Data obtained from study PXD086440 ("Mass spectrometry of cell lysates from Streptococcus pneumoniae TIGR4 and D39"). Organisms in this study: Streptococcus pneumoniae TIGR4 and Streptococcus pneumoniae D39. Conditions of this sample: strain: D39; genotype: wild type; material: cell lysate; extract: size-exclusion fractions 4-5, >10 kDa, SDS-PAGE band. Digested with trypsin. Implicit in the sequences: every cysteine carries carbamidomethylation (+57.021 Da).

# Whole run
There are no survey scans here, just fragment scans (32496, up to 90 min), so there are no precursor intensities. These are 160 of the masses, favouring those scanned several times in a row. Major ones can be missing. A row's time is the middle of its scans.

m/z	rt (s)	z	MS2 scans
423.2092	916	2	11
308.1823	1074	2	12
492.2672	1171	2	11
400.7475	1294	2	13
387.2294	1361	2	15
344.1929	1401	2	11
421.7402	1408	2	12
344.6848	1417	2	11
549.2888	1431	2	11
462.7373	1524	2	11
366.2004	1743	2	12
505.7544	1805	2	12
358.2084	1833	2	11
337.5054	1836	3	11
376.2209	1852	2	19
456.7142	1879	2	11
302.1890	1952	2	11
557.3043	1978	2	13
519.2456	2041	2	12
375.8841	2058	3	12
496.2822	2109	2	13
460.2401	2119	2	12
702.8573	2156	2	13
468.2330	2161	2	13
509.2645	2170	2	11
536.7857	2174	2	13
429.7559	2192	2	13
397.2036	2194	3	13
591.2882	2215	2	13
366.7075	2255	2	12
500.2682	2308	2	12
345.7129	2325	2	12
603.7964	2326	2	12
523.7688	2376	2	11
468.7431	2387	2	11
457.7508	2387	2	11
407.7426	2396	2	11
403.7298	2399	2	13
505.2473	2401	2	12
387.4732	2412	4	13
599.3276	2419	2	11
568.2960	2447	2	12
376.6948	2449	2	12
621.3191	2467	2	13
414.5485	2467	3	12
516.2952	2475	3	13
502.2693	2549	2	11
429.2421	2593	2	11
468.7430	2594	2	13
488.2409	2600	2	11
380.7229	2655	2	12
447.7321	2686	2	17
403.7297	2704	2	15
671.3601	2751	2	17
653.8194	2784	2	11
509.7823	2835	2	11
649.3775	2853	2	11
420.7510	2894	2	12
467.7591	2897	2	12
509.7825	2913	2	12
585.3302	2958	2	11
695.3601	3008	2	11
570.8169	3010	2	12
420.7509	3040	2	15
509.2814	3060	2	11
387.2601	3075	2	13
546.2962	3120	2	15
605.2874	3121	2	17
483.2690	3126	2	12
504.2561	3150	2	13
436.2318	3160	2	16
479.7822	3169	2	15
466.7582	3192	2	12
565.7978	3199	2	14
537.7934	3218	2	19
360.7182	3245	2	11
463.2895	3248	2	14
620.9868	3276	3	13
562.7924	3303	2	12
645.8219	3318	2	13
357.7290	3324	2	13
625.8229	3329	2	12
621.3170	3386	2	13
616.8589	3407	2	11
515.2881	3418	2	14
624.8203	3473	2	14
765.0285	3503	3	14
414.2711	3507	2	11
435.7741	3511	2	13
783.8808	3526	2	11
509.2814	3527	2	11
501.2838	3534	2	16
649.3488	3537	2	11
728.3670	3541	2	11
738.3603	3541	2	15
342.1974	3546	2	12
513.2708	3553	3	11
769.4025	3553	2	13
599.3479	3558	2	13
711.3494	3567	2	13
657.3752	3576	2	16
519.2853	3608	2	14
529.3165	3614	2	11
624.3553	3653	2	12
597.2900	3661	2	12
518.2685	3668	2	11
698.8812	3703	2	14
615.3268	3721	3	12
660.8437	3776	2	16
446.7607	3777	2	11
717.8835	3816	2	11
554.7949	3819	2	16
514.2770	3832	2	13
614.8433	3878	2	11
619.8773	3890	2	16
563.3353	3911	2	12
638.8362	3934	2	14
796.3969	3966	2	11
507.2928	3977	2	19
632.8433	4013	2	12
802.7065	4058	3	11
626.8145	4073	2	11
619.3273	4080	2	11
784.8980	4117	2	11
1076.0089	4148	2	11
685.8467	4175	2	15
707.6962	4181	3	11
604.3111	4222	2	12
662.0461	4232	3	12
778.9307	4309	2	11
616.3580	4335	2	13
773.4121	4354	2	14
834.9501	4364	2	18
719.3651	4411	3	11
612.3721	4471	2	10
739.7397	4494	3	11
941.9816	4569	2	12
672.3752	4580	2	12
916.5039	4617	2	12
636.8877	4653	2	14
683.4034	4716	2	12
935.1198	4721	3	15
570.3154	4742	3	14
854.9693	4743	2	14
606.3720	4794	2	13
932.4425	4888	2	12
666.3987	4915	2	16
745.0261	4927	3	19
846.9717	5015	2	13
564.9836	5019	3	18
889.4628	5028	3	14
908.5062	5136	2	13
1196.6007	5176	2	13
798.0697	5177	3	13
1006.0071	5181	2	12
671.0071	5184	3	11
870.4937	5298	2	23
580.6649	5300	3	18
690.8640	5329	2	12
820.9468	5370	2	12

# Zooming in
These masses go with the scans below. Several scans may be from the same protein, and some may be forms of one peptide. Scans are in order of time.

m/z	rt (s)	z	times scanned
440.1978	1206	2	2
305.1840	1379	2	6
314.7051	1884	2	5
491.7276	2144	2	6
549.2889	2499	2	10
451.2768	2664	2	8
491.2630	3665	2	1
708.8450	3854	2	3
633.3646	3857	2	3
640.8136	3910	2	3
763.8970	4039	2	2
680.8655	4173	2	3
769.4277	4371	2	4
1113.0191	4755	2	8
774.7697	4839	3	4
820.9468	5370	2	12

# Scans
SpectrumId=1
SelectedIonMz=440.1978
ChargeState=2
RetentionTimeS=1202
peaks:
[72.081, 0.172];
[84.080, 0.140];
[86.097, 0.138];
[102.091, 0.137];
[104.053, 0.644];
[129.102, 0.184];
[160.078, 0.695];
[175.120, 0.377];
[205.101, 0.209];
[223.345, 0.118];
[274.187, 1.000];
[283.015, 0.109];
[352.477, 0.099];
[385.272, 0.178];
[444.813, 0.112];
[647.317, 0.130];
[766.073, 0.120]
Sequence: MTEEDVR
Posterior probability: 0.80
Also possible: something unlisted (confidence 0.20)
From: Phosphate acetyltransferase (pta, A0A0H2ZPD3), if the peptide is right
Matched peaks: 175.120 y1, 274.187 y2, 205.101 a2, 72.081 imm V, 104.053 imm M

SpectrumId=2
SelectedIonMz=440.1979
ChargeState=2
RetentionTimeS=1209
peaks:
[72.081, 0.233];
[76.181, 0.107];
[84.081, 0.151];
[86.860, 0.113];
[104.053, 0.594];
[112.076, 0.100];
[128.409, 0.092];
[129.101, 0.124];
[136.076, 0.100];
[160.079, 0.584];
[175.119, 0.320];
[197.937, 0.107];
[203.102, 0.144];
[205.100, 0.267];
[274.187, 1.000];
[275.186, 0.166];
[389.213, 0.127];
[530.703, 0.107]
Sequence: MTEEDVR
Posterior probability: 0.90
From: Phosphate acetyltransferase (pta, A0A0H2ZPD3)
Matched peaks: 175.119 y1, 274.187 y2, 389.213 y3, 205.100 a2, 72.081 imm V, 104.053 imm M

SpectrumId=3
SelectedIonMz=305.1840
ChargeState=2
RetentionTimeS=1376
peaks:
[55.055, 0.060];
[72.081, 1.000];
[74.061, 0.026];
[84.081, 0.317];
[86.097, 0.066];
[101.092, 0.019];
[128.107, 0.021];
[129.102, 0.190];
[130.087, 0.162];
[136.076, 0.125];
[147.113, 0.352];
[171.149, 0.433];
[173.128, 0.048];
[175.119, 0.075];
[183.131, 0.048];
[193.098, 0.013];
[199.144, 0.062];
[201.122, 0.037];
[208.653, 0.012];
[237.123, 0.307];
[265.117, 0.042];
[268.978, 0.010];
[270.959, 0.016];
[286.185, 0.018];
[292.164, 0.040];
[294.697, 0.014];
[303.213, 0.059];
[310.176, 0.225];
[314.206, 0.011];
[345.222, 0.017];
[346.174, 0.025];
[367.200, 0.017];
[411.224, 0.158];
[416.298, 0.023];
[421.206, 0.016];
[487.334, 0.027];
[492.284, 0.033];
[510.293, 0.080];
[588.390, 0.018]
Sequence: unassigned

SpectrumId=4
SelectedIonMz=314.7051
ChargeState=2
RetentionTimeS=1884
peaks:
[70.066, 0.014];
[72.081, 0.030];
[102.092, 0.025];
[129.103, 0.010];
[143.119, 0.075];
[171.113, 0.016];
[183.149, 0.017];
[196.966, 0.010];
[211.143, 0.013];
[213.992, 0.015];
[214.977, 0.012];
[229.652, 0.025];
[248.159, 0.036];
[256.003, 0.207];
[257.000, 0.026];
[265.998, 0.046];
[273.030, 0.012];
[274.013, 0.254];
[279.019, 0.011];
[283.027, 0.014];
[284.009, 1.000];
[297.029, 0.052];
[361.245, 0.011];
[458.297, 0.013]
Sequence: not identified

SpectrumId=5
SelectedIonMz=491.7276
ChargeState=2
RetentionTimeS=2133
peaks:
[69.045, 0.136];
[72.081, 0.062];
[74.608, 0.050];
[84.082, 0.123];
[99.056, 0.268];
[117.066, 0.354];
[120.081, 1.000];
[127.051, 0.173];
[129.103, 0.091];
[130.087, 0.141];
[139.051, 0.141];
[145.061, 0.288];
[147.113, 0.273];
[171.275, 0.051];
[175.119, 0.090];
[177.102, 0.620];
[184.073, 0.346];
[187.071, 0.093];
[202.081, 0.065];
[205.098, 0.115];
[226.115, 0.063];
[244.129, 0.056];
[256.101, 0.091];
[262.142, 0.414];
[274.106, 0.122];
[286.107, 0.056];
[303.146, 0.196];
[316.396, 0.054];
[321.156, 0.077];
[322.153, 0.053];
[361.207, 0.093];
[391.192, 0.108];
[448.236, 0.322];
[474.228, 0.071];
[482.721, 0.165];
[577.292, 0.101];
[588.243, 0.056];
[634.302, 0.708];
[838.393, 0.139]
Sequence: GSGFGESVDK
Posterior probability: 0.99
From: Phosphate acetyltransferase (pta, A0A0H2ZPD3)
Matched peaks: 147.113 y1, 262.142 y2, 361.207 y3, 448.236 y4, 577.292 y5, 634.302 y6, 391.192 y7++, 838.393 y8, 145.061 b2, 202.081 b3, 129.103 y1-H2O, 130.087 y1-NH3, 244.129 y2-H2O, 127.051 b2-H2O, 184.073 b3-H2O, 117.066 a2, 482.721 precursor-H2O++, 177.102 int. GF-CO, 187.071 int. GE, 205.098 int. GF, 72.081 imm V, 84.082 imm K-NH3, 120.081 imm F

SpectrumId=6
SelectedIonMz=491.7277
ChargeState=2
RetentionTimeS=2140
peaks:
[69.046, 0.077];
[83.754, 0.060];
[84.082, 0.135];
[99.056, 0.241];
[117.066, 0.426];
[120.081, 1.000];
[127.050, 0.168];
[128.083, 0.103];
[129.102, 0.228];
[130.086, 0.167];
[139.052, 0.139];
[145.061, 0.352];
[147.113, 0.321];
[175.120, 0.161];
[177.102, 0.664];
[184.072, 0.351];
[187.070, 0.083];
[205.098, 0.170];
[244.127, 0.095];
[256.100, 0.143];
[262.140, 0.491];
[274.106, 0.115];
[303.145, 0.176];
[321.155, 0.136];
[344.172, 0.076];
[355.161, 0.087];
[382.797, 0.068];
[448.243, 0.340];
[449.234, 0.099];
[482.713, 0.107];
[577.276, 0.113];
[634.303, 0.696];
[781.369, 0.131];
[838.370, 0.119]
Same precursor as scan 5 and at about the same time. The peaks in common include that scan's b2, y1, y2, y4 and y6.
Sequence: GSGFGESVDK
Posterior probability: 0.99
From: Phosphate acetyltransferase (pta, A0A0H2ZPD3)
Matched peaks: 147.113 y1, 262.140 y2, 448.243 y4, 577.276 y5, 634.303 y6, 781.369 y7, 145.061 b2, 129.102 y1-H2O, 130.086 y1-NH3, 244.127 y2-H2O, 127.050 b2-H2O, 184.072 b3-H2O, 117.066 a2, 482.713 precursor-H2O++, 177.102 int. GF-CO, 187.070 int. GE, 205.098 int. GF, 274.106 int. GES, 84.082 imm K-NH3, 120.081 imm F

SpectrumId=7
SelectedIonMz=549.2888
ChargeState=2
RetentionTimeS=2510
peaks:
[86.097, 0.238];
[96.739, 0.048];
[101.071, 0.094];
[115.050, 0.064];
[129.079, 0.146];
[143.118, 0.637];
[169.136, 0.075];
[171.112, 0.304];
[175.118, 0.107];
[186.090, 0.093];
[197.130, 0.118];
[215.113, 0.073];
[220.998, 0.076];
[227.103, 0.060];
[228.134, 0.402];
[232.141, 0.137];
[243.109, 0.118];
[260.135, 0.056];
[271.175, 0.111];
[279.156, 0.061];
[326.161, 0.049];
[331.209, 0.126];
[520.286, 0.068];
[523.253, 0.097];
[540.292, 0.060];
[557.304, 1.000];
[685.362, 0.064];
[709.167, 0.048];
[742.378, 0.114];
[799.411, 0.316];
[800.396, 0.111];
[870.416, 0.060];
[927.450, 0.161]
Sequence: GLGAGGQPEVGR
Posterior probability: 0.99
From: Cell division protein FtsZ (ftsZ, A0A0H2ZNE0)
Matched peaks: 175.118 y1, 232.141 y2, 331.209 y3, 557.304 y5, 685.362 y6, 742.378 y7, 799.411 y8, 927.450 y10, 171.112 b2, 228.134 b3, 215.113 y2-NH3, 523.253 b7-H2O, 143.118 a2, 540.292 precursor-H2O++, 115.050 int. GG, 227.103 int. PE, 243.109 int. GGQ, 86.097 imm L/I, 101.071 imm Q

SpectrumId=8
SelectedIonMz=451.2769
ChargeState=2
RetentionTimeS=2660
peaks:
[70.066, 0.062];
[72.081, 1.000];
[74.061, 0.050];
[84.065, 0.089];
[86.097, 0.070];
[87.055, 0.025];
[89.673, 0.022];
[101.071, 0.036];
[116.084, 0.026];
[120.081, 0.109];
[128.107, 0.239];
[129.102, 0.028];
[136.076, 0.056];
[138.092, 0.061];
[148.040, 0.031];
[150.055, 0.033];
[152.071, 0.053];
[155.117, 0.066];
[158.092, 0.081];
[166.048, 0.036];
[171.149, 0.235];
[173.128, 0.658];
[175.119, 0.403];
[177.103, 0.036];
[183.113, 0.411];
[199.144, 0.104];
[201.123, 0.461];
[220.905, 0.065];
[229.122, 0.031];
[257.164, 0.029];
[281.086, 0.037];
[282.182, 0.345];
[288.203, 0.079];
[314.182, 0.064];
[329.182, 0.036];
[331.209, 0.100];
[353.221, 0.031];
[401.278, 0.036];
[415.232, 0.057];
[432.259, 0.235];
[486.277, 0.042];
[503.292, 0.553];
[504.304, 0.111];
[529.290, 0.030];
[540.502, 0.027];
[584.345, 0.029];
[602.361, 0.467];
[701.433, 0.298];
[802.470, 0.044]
Sequence: VTVVATGVR
Posterior probability: 0.99
From: Cell division protein FtsZ (ftsZ, A0A0H2ZNE0)
Matched peaks: 175.119 y1, 331.209 y3, 432.259 y4, 503.292 y5, 602.361 y6, 701.433 y7, 802.470 y8, 201.123 b2, 158.092 y1-NH3, 257.164 y2-NH3, 314.182 y3-NH3, 415.232 y4-NH3, 584.345 y6-H2O, 183.113 b2-H2O, 282.182 b3-H2O, 173.128 a2, 171.149 int. VV-CO, 199.144 int. VV, 329.182 int. VATG, 72.081 imm V, 74.061 imm T

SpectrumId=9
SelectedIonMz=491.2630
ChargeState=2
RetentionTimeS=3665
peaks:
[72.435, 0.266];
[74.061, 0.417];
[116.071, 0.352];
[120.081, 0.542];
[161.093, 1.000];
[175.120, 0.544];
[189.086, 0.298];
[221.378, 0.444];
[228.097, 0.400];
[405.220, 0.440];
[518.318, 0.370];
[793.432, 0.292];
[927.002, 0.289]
Sequence: TSGAFLMVR
Posterior probability: 0.99
From: Phosphate acetyltransferase (pta, A0A0H2ZPD3)
Matched peaks: 175.120 y1, 405.220 y3, 518.318 y4, 793.432 y7, 189.086 b2, 228.097 b3-H2O, 74.061 a1, 161.093 a2, 120.081 imm F

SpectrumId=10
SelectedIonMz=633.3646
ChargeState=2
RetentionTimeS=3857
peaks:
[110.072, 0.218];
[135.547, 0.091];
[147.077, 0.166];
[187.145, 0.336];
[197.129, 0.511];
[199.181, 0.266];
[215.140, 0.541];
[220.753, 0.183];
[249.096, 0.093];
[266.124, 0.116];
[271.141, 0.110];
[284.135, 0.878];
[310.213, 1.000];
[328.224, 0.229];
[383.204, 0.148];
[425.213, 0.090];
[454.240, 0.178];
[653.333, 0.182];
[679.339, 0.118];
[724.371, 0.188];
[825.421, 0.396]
Sequence: LTLITAAQAVHQ
Posterior probability: 0.99
From: Phosphate acetyltransferase (pta, A0A0H2ZPD3)
Matched peaks: 147.077 y1, 284.135 y2, 383.204 y3, 454.240 y4, 653.333 y6, 724.371 y7, 825.421 y8, 215.140 b2, 328.224 b3, 266.124 y2-H2O, 197.129 b2-H2O, 310.213 b3-H2O, 187.145 a2, 271.141 int. AAQ, 110.072 imm H

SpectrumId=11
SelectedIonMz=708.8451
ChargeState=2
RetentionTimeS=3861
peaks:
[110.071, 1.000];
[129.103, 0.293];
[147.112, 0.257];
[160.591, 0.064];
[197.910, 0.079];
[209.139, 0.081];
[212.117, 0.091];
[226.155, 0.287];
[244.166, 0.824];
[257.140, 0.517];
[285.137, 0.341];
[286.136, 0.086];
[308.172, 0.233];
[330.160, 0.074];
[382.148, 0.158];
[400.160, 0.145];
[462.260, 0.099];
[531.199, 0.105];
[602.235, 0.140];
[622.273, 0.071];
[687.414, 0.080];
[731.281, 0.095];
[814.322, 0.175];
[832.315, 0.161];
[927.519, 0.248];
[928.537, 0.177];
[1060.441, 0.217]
Sequence: HFDMAETVELPK
Posterior probability: 0.99
From: Cell division protein FtsZ (ftsZ, A0A0H2ZNE0)
Matched peaks: 147.112 y1, 244.166 y2, 285.137 b2, 400.160 b3, 531.199 b4, 602.235 b5, 731.281 b6, 832.315 b7, 1060.441 b9, 129.103 y1-H2O, 226.155 y2-H2O, 382.148 b3-H2O, 814.322 b7-H2O, 257.140 a2, 110.071 imm H

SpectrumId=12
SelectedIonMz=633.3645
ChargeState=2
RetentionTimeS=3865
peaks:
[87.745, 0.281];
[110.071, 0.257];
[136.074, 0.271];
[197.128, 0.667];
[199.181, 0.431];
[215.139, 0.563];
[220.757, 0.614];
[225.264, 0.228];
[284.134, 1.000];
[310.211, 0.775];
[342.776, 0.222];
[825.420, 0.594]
Same precursor as scan 10 and at about the same time. Shared peaks include that scan's b2, y2 and y8.
Sequence: LTLITAAQAVHQ
Posterior probability: 0.90
From: Phosphate acetyltransferase (pta, A0A0H2ZPD3)
Matched peaks: 284.134 y2, 825.420 y8, 215.139 b2, 197.128 b2-H2O, 310.211 b3-H2O, 110.071 imm H

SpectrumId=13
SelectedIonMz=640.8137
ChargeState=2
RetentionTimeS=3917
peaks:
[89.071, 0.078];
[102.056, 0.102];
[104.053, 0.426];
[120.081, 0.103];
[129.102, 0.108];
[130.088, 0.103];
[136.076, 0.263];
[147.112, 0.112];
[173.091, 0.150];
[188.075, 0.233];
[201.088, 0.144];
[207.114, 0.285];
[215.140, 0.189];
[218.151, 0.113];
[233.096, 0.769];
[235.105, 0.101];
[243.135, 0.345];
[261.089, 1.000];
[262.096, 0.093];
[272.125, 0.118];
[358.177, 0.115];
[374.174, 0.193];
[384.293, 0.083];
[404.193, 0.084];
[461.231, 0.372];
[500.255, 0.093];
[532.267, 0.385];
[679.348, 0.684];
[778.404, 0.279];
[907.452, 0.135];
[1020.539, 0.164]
Sequence: MELEVFAGQEK
Posterior probability: 0.99
From: Probable DNA-directed RNA polymerase subunit delta (rpoE, Q04LZ9)
Matched peaks: 147.112 y1, 461.231 y4, 532.267 y5, 679.348 y6, 778.404 y7, 907.452 y8, 1020.539 y9, 261.089 b2, 374.174 b3, 129.102 y1-H2O, 130.088 y1-NH3, 233.096 a2, 215.140 int. EL-CO, 243.135 int. EL, 404.193 int. FAGQ, 102.056 imm E, 104.053 imm M, 120.081 imm F

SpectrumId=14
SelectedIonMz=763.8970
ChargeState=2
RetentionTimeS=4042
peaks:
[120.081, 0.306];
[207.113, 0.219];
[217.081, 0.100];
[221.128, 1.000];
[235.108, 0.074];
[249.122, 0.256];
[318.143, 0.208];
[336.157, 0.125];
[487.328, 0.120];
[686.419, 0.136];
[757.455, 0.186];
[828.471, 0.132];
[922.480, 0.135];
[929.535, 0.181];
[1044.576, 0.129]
Sequence: TFSFDTAAAQGAVIK
Posterior probability: 0.99
From: Cell division protein FtsZ (ftsZ, A0A0H2ZNE0)
Matched peaks: 487.328 y5, 686.419 y7, 757.455 y8, 929.535 y10, 1044.576 y11, 249.122 b2, 336.157 b3, 318.143 b3-H2O, 221.128 a2, 207.113 int. FS-CO, 217.081 int. DT, 235.108 int. FS, 120.081 imm F

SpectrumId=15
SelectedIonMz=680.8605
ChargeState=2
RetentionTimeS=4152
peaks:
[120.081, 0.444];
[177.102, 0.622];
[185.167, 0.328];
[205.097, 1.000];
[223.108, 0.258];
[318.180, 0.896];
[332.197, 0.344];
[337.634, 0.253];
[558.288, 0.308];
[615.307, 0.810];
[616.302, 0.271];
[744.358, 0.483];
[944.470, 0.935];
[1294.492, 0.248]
Sequence: GFLVSLEGPEGAGK
Posterior probability: 0.99
From: Thymidylate kinase (tmk, Q04KZ0)
Matched peaks: 332.197 y4, 558.288 y6, 615.307 y7, 744.358 y8, 944.470 y10, 205.097 b2, 318.180 b3, 177.102 a2, 120.081 imm F

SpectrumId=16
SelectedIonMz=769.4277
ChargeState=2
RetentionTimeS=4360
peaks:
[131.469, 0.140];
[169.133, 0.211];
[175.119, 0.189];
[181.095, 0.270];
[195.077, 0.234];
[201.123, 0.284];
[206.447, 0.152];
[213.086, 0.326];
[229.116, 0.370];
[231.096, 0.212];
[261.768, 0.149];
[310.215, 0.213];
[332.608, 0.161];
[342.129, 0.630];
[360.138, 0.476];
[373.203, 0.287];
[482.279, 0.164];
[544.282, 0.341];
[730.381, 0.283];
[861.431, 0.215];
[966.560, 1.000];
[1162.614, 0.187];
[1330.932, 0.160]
Sequence: ETEVIPVLLGNPEK
Posterior probability: 0.90
From: Phosphate acetyltransferase (pta, A0A0H2ZPD3)
Matched peaks: 373.203 y3, 544.282 y5, 966.560 y9, 231.096 b2, 360.138 b3, 213.086 b2-H2O, 342.129 b3-H2O, 201.123 int. EV-CO, 229.116 int. EV

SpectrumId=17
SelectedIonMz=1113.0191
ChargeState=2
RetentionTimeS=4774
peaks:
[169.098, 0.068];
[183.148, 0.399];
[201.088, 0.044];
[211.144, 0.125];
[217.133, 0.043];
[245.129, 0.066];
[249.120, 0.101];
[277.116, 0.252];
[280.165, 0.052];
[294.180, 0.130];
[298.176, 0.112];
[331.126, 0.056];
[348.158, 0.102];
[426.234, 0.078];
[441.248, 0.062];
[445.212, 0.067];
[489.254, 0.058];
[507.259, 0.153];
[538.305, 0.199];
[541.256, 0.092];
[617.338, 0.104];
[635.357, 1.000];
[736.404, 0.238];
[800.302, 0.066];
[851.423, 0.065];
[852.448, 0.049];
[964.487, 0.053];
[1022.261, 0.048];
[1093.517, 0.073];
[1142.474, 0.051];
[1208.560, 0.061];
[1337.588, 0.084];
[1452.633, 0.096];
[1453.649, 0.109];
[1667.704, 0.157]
Sequence: FEAPISQDEDELDTPPFFK
Posterior probability: 0.99
From: Cell division protein FtsZ (ftsZ, A0A0H2ZNE0)
Matched peaks: 294.180 y2, 441.248 y3, 538.305 y4, 635.357 y5, 736.404 y6, 851.423 y7, 1208.560 y10, 1452.633 y12, 277.116 b2, 348.158 b3, 445.212 b4, 249.120 a2, 169.098 int. AP, 183.148 int. PI-CO, 201.088 int. EA, 211.144 int. PI, 217.133 int. PF-CO, 245.129 int. PF, 280.165 int. PIS-H2O, 298.176 int. PIS, 331.126 int. SQD, 426.234 int. PISQ, 541.256 int. PISQD, 1453.649 y12 13C

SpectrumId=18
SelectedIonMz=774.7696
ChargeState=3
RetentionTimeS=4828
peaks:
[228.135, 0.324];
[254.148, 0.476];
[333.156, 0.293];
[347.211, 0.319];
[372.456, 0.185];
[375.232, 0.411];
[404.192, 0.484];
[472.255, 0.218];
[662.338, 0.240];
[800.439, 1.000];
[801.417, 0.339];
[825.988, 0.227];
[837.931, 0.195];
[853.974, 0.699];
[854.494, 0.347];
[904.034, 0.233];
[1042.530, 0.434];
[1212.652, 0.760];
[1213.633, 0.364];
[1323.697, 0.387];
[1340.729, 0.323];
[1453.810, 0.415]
Sequence: LGGFAAVGPVLQGLNKPVNDLSR
Posterior probability: 0.90
From: Phosphate acetyltransferase (pta, A0A0H2ZPD3)
Matched peaks: 375.232 y3, 800.439 y7, 1212.652 y11, 1340.729 y12, 1453.810 y13, 853.974 y16++, 228.135 b3, 472.255 y4-H2O, 1323.697 y12-NH3, 254.148 int. VGP, 333.156 int. GGFA

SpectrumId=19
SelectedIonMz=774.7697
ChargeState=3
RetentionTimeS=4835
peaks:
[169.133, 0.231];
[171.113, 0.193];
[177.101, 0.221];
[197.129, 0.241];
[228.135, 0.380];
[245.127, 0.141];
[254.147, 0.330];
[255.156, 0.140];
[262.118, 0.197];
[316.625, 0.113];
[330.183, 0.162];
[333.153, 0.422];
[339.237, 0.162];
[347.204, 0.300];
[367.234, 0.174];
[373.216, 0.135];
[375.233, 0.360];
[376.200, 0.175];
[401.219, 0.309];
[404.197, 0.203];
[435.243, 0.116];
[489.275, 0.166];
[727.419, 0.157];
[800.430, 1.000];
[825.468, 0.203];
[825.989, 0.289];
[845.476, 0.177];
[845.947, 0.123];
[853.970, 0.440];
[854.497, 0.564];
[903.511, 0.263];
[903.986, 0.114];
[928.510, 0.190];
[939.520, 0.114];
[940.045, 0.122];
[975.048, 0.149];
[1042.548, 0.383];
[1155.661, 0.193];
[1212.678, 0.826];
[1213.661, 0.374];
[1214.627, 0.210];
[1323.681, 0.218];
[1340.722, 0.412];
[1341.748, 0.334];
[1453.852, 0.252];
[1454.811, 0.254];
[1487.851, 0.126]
Same precursor as scan 18 and at about the same time. The peaks in common include scan 18's b3, y3, y7, y11, y12 and y16++.
Sequence: LGGFAAVGPVLQGLNKPVNDLSR
Posterior probability: 0.99
From: Phosphate acetyltransferase (pta, A0A0H2ZPD3)
Matched peaks: 375.233 y3, 800.430 y7, 928.510 y8, 1042.548 y9, 1155.661 y10, 1212.678 y11, 1340.722 y12, 727.419 y13++, 825.468 y15++, 853.970 y16++, 903.511 y17++, 171.113 b2, 228.135 b3, 245.127 y2-NH3, 1323.681 y12-NH3, 845.476 y16-NH3++, 169.133 int. PV-CO, 197.129 int. PV, 254.147 int. VGP, 262.118 int. GGF, 333.153 int. GGFA, 367.234 int. GPVL

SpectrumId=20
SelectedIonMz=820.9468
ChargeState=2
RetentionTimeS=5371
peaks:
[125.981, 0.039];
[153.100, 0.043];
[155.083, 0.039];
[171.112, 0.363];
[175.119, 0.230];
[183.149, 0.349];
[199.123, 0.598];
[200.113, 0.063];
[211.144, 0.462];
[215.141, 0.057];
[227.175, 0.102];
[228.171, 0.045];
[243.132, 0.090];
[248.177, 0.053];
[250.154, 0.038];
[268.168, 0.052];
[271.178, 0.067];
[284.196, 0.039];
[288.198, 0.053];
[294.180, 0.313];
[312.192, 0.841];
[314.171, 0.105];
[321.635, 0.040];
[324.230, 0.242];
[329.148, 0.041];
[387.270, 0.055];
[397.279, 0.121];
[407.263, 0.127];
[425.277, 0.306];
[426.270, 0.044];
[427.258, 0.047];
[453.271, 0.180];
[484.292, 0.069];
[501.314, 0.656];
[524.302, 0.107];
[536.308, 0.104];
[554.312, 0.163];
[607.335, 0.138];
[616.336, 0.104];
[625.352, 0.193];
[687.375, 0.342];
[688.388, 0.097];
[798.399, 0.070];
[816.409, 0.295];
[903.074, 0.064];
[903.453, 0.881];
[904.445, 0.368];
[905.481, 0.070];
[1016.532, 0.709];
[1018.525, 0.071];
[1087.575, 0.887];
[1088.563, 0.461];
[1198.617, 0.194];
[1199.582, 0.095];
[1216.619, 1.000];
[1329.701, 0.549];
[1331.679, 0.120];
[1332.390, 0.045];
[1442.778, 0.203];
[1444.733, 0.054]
Sequence: TPLLEALSEADNVLR
Posterior probability: 0.99
From: Cell division protein FtsZ (ftsZ, A0A0H2ZNE0)
Matched peaks: 175.119 y1, 288.198 y2, 387.270 y3, 501.314 y4, 616.336 y5, 687.375 y6, 816.409 y7, 903.453 y8, 1016.532 y9, 1087.575 y10, 1216.619 y11, 1329.701 y12, 1442.778 y13, 312.192 b3, 425.277 b4, 554.312 b5, 625.352 b6, 271.178 y2-NH3, 484.292 y4-NH3, 798.399 y7-H2O, 1198.617 y11-H2O, 1199.582 y11-NH3, 294.180 b3-H2O, 407.263 b4-H2O, 536.308 b5-H2O, 607.335 b6-H2O, 171.112 a2, 284.196 a3, 397.279 a4, 183.149 int. PL-CO, 211.144 int. PL, 227.175 int. LL, 243.132 int. LE, 314.171 int. LEA, 453.271 int. PLLE, 524.302 int. PLLEA

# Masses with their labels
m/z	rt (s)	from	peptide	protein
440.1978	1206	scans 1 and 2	MTEEDVR	pta
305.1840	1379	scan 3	unlabelled	-
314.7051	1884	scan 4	unlabelled	-
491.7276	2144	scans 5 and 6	GSGFGESVDK	pta
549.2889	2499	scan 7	GLGAGGQPEVGR	ftsZ
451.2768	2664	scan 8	VTVVATGVR	ftsZ
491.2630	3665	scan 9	TSGAFLMVR	pta
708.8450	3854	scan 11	HFDMAETVELPK	ftsZ
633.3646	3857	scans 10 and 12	LTLITAAQAVHQ	pta
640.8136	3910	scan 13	MELEVFAGQEK	rpoE
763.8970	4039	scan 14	TFSFDTAAAQGAVIK	ftsZ
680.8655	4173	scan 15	GFLVSLEGPEGAGK	tmk
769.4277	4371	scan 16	ETEVIPVLLGNPEK	pta
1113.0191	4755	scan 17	FEAPISQDEDELDTPPFFK	ftsZ
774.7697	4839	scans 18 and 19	LGGFAAVGPVLQGLNKPVNDLSR	pta
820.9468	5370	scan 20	TPLLEALSEADNVLR	ftsZ

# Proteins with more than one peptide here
- Scans 2, 5, 6, 9, 10, 12, 16, 18 and 19: 6 peptides of Phosphate acetyltransferase (pta, A0A0H2ZPD3). These scans cover residues 38-51, 91-97, 148-156, 206-215, 281-303 and 313-324 of its 324 residues. Scan 1 may belong here too.
- Scans 7, 8, 11, 14, 17 and 20: 6 peptides of Cell division protein FtsZ (ftsZ, A0A0H2ZNE0). These scans cover residues 2-16, 69-80, 178-192, 309-317, 350-361 and 399-417 of its 419 residues.